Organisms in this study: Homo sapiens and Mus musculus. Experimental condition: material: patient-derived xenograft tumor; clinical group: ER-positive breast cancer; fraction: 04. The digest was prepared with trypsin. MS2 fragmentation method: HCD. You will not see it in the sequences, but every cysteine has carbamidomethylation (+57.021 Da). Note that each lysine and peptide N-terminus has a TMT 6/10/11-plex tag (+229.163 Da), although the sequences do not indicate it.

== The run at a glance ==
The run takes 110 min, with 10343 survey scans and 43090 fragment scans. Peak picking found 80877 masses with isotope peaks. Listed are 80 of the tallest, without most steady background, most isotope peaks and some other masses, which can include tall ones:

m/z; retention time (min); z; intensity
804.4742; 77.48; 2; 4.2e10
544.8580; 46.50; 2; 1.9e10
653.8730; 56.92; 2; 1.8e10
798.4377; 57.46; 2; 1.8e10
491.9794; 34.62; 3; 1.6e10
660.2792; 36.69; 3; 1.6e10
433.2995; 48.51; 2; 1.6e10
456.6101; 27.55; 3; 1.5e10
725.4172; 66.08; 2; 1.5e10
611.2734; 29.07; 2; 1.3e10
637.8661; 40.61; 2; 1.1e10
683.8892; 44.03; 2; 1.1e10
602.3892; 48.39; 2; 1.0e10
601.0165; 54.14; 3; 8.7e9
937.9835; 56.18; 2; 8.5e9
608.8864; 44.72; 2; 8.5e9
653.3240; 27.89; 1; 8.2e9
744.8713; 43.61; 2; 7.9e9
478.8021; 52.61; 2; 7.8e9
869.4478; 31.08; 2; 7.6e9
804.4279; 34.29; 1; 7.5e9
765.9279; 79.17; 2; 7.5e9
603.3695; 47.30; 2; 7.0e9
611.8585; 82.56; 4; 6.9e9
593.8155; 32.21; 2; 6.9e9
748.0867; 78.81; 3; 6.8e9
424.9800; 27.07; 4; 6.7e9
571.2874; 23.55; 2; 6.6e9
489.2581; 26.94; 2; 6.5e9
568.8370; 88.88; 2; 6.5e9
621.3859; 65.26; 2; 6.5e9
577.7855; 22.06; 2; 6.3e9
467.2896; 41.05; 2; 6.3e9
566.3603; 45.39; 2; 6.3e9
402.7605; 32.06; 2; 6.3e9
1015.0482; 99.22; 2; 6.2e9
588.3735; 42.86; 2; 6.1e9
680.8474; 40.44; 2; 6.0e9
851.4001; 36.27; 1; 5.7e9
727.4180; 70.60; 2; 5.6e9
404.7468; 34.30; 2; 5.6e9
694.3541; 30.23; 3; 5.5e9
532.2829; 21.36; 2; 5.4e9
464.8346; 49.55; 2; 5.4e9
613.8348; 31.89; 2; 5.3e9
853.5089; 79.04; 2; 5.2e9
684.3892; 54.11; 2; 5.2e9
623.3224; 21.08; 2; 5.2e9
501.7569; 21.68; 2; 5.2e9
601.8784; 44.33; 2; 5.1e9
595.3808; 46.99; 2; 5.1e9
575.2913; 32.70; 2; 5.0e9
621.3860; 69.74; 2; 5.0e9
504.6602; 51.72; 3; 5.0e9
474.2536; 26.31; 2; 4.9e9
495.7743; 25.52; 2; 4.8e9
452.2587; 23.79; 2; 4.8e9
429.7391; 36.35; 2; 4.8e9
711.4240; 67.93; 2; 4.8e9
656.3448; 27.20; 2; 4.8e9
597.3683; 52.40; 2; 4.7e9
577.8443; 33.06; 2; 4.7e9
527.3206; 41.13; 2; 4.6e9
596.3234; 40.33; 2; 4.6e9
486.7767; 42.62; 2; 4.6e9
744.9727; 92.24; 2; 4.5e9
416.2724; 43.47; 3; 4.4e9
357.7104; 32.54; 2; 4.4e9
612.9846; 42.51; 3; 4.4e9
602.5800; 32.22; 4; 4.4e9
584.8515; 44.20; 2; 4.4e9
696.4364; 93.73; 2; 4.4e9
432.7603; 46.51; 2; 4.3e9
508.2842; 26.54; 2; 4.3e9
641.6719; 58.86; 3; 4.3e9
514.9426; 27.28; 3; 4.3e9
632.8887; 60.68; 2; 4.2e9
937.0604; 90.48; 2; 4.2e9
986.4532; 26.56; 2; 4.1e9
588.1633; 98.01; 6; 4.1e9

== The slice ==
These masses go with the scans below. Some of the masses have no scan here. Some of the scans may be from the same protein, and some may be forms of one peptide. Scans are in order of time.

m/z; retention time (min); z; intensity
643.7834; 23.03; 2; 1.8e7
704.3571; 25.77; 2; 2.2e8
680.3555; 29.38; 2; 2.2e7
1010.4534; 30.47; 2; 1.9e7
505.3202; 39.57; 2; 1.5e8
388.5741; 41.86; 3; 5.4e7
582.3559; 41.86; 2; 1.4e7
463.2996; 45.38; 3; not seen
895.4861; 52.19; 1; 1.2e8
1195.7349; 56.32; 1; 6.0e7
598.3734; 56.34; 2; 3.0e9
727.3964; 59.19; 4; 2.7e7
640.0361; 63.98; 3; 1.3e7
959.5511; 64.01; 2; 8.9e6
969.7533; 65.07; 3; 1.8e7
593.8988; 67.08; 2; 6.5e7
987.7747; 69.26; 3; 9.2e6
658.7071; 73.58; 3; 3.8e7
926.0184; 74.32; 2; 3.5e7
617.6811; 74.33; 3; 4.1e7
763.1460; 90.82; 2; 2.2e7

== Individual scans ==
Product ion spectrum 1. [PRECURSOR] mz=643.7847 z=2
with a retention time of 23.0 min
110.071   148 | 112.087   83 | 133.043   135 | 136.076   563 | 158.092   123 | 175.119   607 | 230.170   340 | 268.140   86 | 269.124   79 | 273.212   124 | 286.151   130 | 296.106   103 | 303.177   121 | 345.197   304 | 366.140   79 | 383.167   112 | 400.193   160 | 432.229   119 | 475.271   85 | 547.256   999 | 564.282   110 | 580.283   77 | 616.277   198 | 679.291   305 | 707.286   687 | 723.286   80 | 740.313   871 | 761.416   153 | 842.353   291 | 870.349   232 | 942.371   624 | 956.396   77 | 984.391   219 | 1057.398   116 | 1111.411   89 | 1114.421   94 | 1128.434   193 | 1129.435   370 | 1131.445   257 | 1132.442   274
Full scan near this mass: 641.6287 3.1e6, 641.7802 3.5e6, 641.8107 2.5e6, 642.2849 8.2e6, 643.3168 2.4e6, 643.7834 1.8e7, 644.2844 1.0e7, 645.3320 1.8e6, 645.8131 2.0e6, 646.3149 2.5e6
Peak annotations: 112.087 [Imm-R-NH3] | 133.043 [Imm-C(cam)] | 136.076 [Imm-Y] | 158.092 [y1-NH3] | 175.119 [y1] | 230.170 [intact tag] | 286.151 [y2-NH3] | 303.177 [y2] | 345.197 [b1] | 400.193 [y3-NH3] | 432.229 [b2] | 547.256 [b3] | 580.283 [y4] | 679.291 [a4] | 707.286 [b4] | 723.286 [y5-NH3] | 740.313 [y5] | 842.353 [a5] | 870.349 [b5] | 942.371 [y7] | 956.396 [a6] | 984.391 [b6]
Sequence: DSDCYNQR - almost certain, 99%
From: U11/U12 small nuclear ribonucleoprotein 48 kDa protein (SNRNP48, Q6IEG0, Homo sapiens)

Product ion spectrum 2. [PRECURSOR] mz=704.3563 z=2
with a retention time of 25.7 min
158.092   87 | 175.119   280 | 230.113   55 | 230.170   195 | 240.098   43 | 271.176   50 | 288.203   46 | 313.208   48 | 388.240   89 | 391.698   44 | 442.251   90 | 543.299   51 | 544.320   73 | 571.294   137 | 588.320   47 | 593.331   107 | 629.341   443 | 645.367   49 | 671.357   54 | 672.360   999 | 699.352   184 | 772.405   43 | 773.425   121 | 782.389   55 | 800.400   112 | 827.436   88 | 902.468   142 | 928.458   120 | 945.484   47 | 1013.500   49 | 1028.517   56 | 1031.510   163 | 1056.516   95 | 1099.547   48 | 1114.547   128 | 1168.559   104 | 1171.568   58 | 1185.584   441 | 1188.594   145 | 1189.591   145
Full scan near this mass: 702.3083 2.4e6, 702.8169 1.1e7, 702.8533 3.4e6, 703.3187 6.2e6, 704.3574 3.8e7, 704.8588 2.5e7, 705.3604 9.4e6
Peak annotations: 158.092 [y1-NH3] | 175.119 [y1] | 230.170 [intact tag] | 271.176 [y2-NH3] | 288.203 [y2] | 442.251 [b2-CH4SO] | 544.320 [y4] | 571.294 [b3-CH4SO] | 645.367 [y5] | 672.360 [prec-CH4SO^2] | 699.352 [b4-CH4SO] | 773.425 [y6] | 800.400 [b5-CH4SO] | 902.468 [y7] | 928.458 [b6-CH4SO] | 1013.500 [y8-H2O] | 1031.510 [y8] | 1056.516 [b7-CH4SO]
Sequence: M[+15.9949]EEQTQQIR - almost certain, 99%
From: Apolipoprotein E (Apoe, P08226, Mus musculus)

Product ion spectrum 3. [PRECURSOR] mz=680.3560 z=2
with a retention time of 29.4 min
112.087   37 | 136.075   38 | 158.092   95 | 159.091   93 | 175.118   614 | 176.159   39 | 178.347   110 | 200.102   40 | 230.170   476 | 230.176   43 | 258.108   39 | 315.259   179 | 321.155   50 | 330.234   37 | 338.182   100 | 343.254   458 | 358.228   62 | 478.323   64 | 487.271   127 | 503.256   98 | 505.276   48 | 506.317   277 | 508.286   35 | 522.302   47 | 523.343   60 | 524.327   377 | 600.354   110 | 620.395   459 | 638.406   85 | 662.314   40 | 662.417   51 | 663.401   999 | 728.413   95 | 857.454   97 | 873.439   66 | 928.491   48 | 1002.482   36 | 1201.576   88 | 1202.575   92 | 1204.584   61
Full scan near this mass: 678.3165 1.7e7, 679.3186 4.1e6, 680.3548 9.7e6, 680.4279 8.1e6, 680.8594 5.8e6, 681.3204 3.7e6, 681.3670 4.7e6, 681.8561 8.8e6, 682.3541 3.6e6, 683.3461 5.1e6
Peak annotations: 112.087 [Imm-R-NH3] | 158.092 [y1-NH3] | 175.118 [y1] | 230.170 [intact tag] | 330.234 [a1] | 358.228 [b1] | 487.271 [b2] | 503.256 [y4] | 600.354 [b3] | 728.413 [b4] | 857.454 [b5] | 873.439 [y7] | 928.491 [b6] | 1002.482 [y8]
Sequence: QELQEAQER - almost certain, 99%
From: Golgin A2 (Golga2, A0A6I8MX07, Mus musculus)

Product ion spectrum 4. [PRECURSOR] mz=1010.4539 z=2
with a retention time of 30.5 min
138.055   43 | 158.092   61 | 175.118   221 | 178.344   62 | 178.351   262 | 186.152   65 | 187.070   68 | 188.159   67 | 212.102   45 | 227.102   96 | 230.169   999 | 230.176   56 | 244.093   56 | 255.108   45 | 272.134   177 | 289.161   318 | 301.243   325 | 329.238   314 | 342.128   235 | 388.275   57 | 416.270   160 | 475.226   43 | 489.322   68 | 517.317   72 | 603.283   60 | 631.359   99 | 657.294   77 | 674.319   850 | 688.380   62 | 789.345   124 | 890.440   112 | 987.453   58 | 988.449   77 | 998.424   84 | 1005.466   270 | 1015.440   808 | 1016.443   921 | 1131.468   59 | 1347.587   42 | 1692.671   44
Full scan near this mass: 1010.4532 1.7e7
Peak annotations: 158.092 [y1-NH3] | 175.118 [y1] | 187.070 [internal DA] | 227.102 [internal PE] | 230.169 [intact tag] | 244.093 [internal EN] | 272.134 [y2-NH3] | 289.161 [y2] | 301.243 [a1] | 329.238 [b1] | 342.128 [internal DPE] | 388.275 [a2] | 416.270 [b2] | 475.226 [y4] | 489.322 [a3] | 517.317 [b3] | 603.283 [y6] | 631.359 [b4] | 657.294 [y7-NH3] | 674.319 [y7] | 688.380 [b5] | 789.345 [y8] | 890.440 [b7] | 987.453 [b8-H2O] | 1005.466 [b8] | 1015.440 [y10] | 1016.443 [y10+i]
Sequence: VSTNGSDDPEDAGAGENR - almost certain, 99%
From: E3 ubiquitin-protein ligase Itchy homolog (ITCH, Q96J02, Homo sapiens)

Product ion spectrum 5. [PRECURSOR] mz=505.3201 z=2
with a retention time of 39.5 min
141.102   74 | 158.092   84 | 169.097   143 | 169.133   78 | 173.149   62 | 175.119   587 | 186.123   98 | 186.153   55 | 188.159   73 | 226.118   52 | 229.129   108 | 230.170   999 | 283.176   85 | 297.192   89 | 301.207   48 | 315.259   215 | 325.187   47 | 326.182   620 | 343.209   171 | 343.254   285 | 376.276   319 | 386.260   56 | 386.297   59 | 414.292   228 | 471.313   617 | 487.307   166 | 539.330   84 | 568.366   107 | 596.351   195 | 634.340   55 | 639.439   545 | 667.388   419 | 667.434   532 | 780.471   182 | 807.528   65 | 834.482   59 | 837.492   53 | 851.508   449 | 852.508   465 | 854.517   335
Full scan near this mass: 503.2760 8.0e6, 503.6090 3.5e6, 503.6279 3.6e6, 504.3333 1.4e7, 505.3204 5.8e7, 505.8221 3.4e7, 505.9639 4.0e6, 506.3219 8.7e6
Peak annotations: 141.102 [internal PA-CO] | 158.092 [y1-NH3] | 169.097 [internal PA] | 175.119 [y1] | 226.118 [internal AGP] | 229.129 [y2-NH3] | 230.170 [intact tag] | 315.259 [a1] | 325.187 [internal AGPV] | 326.182 [y3-NH3] | 343.209 [y3] | 343.254 [b1] | 386.297 [a2] | 414.292 [b2] | 471.313 [b3] | 539.330 [y5] | 568.366 [b4] | 596.351 [y6] | 639.439 [a5] | 667.388 [y7] | 667.434 [b5]
Sequence: LAGPVPAR - almost certain, 99%
From: Dynein axonemal assembly factor 5 (DNAAF5, Q86Y56, Homo sapiens)

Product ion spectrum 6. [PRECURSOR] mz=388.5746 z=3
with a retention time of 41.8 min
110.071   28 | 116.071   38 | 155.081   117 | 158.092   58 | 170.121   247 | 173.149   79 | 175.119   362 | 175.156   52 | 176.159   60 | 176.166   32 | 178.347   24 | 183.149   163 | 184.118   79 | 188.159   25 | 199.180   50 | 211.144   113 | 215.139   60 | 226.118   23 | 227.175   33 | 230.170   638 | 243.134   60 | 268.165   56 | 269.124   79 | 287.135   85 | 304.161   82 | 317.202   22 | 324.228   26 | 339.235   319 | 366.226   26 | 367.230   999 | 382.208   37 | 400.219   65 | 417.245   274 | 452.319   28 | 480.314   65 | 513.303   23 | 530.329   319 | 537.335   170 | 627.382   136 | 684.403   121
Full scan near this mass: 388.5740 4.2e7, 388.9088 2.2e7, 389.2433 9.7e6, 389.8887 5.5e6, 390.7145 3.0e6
Peak annotations: 110.071 [Imm-H] | 155.081 [internal GP] | 158.092 [y1-NH3] | 175.119 [y1] | 183.149 [internal PL-CO] | 184.118 [b1^2] | 199.180 [internal LL-CO] | 211.144 [internal PL] | 215.139 [internal LE-CO] | 227.175 [internal LL] | 230.170 [intact tag] | 243.134 [internal LE] | 268.165 [internal IGP] | 287.135 [y2-NH3] | 304.161 [y2] | 324.228 [internal PLL] | 339.235 [a1] | 367.230 [b1] | 400.219 [y3-NH3] | 417.245 [y3] | 452.319 [a2] | 480.314 [b2] | 513.303 [y4-NH3] | 530.329 [y4] | 537.335 [b3] | 627.382 [y5] | 684.403 [y6]
Sequence: HIGPLLER - almost certain, 99%
From: Dynein axonemal assembly factor 5 (DNAAF5, Q86Y56, Homo sapiens)

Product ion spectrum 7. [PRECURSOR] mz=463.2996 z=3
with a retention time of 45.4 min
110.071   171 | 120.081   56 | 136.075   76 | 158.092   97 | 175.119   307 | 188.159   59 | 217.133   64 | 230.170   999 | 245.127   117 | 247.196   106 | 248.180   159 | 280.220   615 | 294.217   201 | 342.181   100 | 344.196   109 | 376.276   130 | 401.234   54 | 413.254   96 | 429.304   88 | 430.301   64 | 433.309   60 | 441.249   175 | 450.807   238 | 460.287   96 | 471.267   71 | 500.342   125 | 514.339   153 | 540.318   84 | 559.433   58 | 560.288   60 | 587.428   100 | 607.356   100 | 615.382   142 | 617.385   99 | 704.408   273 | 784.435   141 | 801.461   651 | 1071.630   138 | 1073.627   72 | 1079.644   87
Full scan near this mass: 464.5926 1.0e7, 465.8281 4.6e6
Peak annotations: 120.081 [Imm-F] | 158.092 [y1-NH3] | 175.119 [y1] | 230.170 [intact tag] | 245.127 [y2-NH3] | 294.217 [b1^2] | 342.181 [internal PPF] | 344.196 [y3-NH3] | 401.234 [y7^2] | 441.249 [internal PPFV] | 460.287 [y4] | 514.339 [b5^2] | 540.318 [internal PPFVV] | 559.433 [a1] | 587.428 [b1] | 607.356 [y5] | 704.408 [y6] | 784.435 [y7-NH3] | 801.461 [y7]
Sequence: KPPFVVSR - almost certain, 99%
From: 5-taurinomethyluridine-[tRNA] synthase subunit MTO1, mitochondrial (MTO1, Q9Y2Z2, Homo sapiens)

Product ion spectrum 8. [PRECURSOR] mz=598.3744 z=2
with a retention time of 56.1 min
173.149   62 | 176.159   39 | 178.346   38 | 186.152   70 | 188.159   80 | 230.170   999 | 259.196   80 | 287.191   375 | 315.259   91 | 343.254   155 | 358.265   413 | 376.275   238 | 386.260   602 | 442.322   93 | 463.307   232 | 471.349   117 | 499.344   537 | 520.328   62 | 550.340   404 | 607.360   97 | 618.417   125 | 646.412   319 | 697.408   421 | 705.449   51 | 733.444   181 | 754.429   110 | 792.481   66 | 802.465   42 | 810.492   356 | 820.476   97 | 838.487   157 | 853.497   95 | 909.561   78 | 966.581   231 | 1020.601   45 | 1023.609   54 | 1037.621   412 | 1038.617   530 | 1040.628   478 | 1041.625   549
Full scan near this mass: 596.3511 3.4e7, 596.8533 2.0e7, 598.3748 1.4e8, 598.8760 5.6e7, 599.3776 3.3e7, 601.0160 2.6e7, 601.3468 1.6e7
Peak annotations: 230.170 [intact tag] | 259.196 [a1] | 287.191 [b1] | 358.265 [a2] | 376.275 [y1] | 386.260 [b2] | 463.307 [y2] | 471.349 [a3] | 499.344 [b3] | 550.340 [y3] | 618.417 [a4] | 646.412 [b4] | 697.408 [y4] | 705.449 [a5] | 733.444 [b5] | 792.481 [y5-H2O] | 802.465 [b6-H2O] | 810.492 [y5] | 820.476 [b6] | 909.561 [y6]
Sequence: GVLFSSK - almost certain, 99%
From: A-kinase anchor protein 1, mitochondrial (AKAP1, Q92667, Homo sapiens)

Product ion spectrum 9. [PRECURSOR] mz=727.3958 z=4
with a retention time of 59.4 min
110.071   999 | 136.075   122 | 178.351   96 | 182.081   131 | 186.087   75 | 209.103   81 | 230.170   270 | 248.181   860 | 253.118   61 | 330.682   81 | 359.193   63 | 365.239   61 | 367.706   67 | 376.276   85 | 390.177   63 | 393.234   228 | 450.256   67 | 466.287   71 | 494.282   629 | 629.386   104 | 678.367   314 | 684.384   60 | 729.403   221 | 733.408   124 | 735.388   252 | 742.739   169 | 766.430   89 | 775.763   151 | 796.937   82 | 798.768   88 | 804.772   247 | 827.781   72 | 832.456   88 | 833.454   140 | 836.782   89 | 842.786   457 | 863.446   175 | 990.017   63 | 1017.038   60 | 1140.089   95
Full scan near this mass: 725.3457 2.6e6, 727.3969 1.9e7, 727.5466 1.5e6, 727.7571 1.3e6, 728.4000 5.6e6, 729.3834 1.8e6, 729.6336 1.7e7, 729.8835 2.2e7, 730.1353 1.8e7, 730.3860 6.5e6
Peak annotations: no assignments
Sequence: unassigned

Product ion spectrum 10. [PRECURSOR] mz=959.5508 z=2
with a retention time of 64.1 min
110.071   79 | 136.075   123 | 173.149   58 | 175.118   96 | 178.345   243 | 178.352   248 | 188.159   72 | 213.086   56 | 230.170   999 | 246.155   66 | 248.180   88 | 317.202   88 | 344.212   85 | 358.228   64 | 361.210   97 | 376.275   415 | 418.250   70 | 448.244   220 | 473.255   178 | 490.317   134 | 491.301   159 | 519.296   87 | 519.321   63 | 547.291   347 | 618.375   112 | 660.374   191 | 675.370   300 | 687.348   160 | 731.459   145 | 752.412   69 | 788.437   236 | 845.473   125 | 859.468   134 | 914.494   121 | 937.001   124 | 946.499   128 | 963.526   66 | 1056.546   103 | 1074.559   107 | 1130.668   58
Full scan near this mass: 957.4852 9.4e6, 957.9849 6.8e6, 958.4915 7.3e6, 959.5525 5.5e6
Peak annotations: 230.170 [intact tag] | 317.202 [b1] | 376.275 [y1] | 418.250 [b2] | 490.317 [y2] | 519.296 [a3] | 547.291 [b3] | 618.375 [y3] | 660.374 [b4] | 731.459 [y4] | 788.437 [b5] | 859.468 [b6] | 946.499 [b7] | 1056.546 [b8-H2O] | 1074.559 [b8] | 1130.668 [y8]
Sequence: STELQASQILQNK - almost certain, 99%
From: Protein FAM98B (FAM98B, Q52LJ0, Homo sapiens)

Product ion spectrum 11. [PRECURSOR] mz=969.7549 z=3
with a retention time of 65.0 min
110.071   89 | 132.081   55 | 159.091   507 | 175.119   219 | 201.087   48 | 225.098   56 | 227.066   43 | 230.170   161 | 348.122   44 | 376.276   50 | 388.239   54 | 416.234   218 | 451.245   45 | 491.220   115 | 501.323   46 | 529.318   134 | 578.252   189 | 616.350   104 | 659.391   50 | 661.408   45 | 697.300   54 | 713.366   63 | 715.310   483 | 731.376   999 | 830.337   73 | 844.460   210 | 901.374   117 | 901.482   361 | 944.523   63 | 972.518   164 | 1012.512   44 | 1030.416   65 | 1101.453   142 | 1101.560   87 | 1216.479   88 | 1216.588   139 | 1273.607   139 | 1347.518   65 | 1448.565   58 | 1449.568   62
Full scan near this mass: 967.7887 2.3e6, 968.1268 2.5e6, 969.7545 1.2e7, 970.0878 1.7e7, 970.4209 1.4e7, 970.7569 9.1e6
Peak annotations: 110.071 [Imm-H] | 159.091 [Imm-W] | 175.119 [y1] | 201.087 [internal AE] | 225.098 [internal HS] | 230.170 [intact tag] | 348.122 [internal TMD] | 388.239 [a2] | 416.234 [b2] | 491.220 [y5] | 501.323 [a3] | 529.318 [b3] | 578.252 [y6] | 616.350 [b4] | 697.300 [y7-H2O] | 713.366 [b5-H2O] | 715.310 [y7] | 731.376 [b5] | 830.337 [y8] | 844.460 [b6] | 901.374 [y9] | 901.482 [b7] | 944.523 [a8] | 972.518 [b8] | 1030.416 [y10] | 1101.453 [y11] | 1101.560 [b9] | 1216.479 [y12] | 1216.588 [b10] | 1273.607 [b11] | 1347.518 [y13] | 1448.565 [y14] | 1449.568 [y14+i]
Sequence: GELSDLGAEDGWTMDAEADHSGGSDR - almost certain, 99%
From: A-kinase anchor protein 1, mitochondrial (AKAP1, Q92667, Homo sapiens)

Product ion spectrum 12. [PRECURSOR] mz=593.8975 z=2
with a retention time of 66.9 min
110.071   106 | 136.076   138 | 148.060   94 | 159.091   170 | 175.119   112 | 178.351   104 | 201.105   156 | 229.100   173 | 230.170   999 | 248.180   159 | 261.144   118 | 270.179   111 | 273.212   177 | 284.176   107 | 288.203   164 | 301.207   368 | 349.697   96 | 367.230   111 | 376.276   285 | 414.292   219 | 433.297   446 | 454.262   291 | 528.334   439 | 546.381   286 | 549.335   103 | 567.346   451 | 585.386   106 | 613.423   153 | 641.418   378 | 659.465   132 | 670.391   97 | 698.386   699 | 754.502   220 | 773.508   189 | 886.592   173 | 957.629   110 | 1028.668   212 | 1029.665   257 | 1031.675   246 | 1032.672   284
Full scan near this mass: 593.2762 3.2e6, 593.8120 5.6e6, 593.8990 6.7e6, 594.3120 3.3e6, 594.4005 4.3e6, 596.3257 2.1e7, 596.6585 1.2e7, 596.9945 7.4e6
Peak annotations: 230.170 [intact tag] | 273.212 [a1] | 301.207 [b1] | 376.276 [y1] | 414.292 [b2] | 433.297 [y2] | 528.334 [b3] | 546.381 [y3] | 585.386 [prec-NH3^2] | 613.423 [a4] | 641.418 [b4] | 659.465 [y4] | 754.502 [b5] | 773.508 [y5] | 886.592 [y6]
Sequence: ALNLIGK - highly likely, 90%; ALNILGK - less likely, 5%
Leucine and isoleucine cannot be told apart here.
From: A-kinase anchor protein 1, mitochondrial (AKAP1, Q92667, Homo sapiens) (or a close relative)

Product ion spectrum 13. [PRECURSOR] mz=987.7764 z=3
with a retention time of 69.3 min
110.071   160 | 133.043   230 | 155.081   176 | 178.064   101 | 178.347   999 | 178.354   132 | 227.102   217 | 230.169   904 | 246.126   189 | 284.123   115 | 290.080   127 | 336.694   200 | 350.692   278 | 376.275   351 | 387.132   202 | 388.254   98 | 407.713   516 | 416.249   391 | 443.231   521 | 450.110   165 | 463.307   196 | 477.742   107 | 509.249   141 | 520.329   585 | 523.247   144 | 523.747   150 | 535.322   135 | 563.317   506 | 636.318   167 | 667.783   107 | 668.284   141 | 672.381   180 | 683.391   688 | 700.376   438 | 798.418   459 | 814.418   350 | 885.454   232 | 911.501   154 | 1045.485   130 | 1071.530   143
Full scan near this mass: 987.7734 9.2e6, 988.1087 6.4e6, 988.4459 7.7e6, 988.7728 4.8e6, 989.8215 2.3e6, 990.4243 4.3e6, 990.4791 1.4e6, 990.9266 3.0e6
Peak annotations: 110.071 [Imm-H] | 133.043 [Imm-C(cam)] | 155.081 [internal GP] | 227.102 [internal PE] | 230.169 [intact tag] | 284.123 [internal GPE] | 290.080 [internal CE] | 350.692 [b3^2] | 376.275 [y1] | 387.132 [internal PEC] | 388.254 [a1] | 407.713 [b4^2] | 416.249 [b1] | 443.231 [b5^2] | 450.110 [internal CCE] | 463.307 [y2] | 520.329 [y3] | 523.247 [b6^2] | 523.747 [b6^2+i] | 535.322 [a2] | 563.317 [b2] | 667.783 [b8^2] | 668.284 [b8^2+i] | 672.381 [a3] | 683.391 [y4] | 700.376 [b3] | 798.418 [y5] | 814.418 [b4] | 885.454 [b5] | 911.501 [y6] | 1045.485 [b6] | 1071.530 [y7]
Sequence: WFHNACCECIGPECIDYGSK - almost certain, 99%
From: Twisted gastrulation protein homolog 1 (TWSG1, Q9GZX9, Homo sapiens)

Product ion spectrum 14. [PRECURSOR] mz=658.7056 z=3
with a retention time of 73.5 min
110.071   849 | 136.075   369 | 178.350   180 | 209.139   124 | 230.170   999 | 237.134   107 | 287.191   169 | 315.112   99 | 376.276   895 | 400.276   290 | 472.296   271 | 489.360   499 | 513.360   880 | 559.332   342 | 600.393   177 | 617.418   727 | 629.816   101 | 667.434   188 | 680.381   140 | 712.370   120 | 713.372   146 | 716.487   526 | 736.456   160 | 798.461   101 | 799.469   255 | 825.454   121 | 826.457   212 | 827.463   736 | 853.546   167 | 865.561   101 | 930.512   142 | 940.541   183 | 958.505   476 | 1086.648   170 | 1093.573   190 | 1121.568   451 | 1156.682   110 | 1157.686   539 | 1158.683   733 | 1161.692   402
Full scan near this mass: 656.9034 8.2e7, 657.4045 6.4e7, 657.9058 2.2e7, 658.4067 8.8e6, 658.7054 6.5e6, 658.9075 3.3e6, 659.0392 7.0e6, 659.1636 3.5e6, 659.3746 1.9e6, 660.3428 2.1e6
Peak annotations: 110.071 [Imm-H] | 136.075 [Imm-Y] | 209.139 [internal HV-CO] | 230.170 [intact tag] | 237.134 [internal HV] | 287.191 [b1] | 315.112 [internal PGC] | 376.276 [y1] | 400.276 [b2] | 489.360 [y2] | 513.360 [b3] | 600.393 [y3-NH3] | 617.418 [y3] | 629.816 [b9^2] | 667.434 [b5] | 716.487 [y4] | 799.469 [a6] | 827.463 [b6] | 853.546 [y5] | 930.512 [a7] | 958.505 [b7] | 1093.573 [a8] | 1121.568 [b8]
Sequence: GLLPGCMYHVQLK - almost certain, 99%
From: BOS complex subunit NOMO1 (Nomo1, Q6GQT9, Mus musculus)

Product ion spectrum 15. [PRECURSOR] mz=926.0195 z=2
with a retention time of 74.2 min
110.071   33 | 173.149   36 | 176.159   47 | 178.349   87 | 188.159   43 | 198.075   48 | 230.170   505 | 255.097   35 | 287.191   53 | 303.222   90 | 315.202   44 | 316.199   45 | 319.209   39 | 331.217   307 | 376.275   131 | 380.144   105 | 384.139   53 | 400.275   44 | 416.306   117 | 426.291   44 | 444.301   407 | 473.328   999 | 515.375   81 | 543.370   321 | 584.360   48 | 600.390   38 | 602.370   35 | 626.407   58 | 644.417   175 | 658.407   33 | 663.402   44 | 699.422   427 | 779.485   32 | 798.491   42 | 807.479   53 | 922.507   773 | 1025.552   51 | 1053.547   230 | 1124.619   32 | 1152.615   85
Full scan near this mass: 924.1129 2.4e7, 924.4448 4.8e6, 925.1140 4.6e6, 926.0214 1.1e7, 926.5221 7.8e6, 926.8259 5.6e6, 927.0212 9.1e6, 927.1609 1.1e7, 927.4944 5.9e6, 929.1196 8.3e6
Peak annotations: 230.170 [intact tag] | 303.222 [a1] | 331.217 [b1] | 376.275 [y1] | 380.144 [internal TYD] | 416.306 [a2] | 426.291 [b2-H2O] | 444.301 [b2] | 473.328 [y2] | 515.375 [a3] | 543.370 [b3] | 584.360 [y3-H2O] | 602.370 [y3] | 626.407 [b4-H2O] | 644.417 [b4] | 699.422 [y4] | 779.485 [a5] | 798.491 [y5] | 807.479 [b5] | 922.507 [b6] | 1025.552 [a7] | 1053.547 [b7] | 1124.619 [a8] | 1152.615 [b8]
Sequence: TLVTYDMVPEPK - almost certain, 99%
From: Cytochrome c oxidase subunit 5A, mitochondrial (COX5A, P20674, Homo sapiens)

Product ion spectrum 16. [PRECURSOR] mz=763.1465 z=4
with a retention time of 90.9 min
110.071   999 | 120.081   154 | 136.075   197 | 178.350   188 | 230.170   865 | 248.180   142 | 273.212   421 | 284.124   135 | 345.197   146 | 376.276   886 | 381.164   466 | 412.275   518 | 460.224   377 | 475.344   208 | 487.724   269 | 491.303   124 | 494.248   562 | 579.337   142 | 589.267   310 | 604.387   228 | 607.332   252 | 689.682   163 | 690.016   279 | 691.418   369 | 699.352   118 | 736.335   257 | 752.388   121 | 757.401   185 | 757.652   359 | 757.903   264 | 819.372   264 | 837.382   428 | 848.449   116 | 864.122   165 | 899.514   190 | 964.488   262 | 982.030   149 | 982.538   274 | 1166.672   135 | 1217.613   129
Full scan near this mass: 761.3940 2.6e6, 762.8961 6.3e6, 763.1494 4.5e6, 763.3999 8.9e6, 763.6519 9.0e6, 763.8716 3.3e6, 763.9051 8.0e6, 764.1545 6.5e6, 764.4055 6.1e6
Peak annotations: no assignments
Sequence: no peptide assigned

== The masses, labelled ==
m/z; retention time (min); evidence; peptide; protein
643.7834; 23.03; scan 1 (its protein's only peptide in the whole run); DSDCYNQR; SNRNP48 (rests on one peptide)
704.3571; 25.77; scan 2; M[+15.9949]EEQTQQIR; Apoe
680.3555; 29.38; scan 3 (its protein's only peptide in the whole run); QELQEAQER; Golga2 (rests on one peptide)
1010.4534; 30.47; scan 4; VSTNGSDDPEDAGAGENR; ITCH
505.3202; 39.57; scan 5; LAGPVPAR; DNAAF5
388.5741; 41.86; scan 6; HIGPLLER; DNAAF5
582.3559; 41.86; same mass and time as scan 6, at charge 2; HIGPLLER; DNAAF5
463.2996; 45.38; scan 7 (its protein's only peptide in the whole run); KPPFVVSR; MTO1 (rests on one peptide)
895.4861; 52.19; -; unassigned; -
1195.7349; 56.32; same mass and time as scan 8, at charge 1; GVLFSSK; AKAP1
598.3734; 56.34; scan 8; GVLFSSK; AKAP1
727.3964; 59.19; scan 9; unassigned; -
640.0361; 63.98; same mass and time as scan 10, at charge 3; STELQASQILQNK; FAM98B
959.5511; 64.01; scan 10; STELQASQILQNK; FAM98B
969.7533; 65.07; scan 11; GELSDLGAEDGWTMDAEADHSGGSDR; AKAP1
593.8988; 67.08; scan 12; ALNLIGK; AKAP1 (or a close relative)
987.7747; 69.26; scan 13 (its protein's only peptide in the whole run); WFHNACCECIGPECIDYGSK; TWSG1 (rests on one peptide)
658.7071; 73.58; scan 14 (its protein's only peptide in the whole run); GLLPGCMYHVQLK; Nomo1 (rests on one peptide)
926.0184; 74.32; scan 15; TLVTYDMVPEPK; COX5A
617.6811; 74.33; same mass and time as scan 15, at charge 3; TLVTYDMVPEPK; COX5A
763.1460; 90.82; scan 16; unassigned; -

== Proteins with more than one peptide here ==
- Scans 5 and 6: 2 peptides of Dynein axonemal assembly factor 5 (DNAAF5, Q86Y56, Homo sapiens). These scans cover residues 125-132 and 562-569 of its 855 residues.
- Scans 8, 11 and 12: 3 peptides of A-kinase anchor protein 1, mitochondrial (AKAP1, Q92667, Homo sapiens). These scans cover residues 154-160, 550-575 and 667-673 of its 903 residues. 1 of the peptides could also come from a close relative.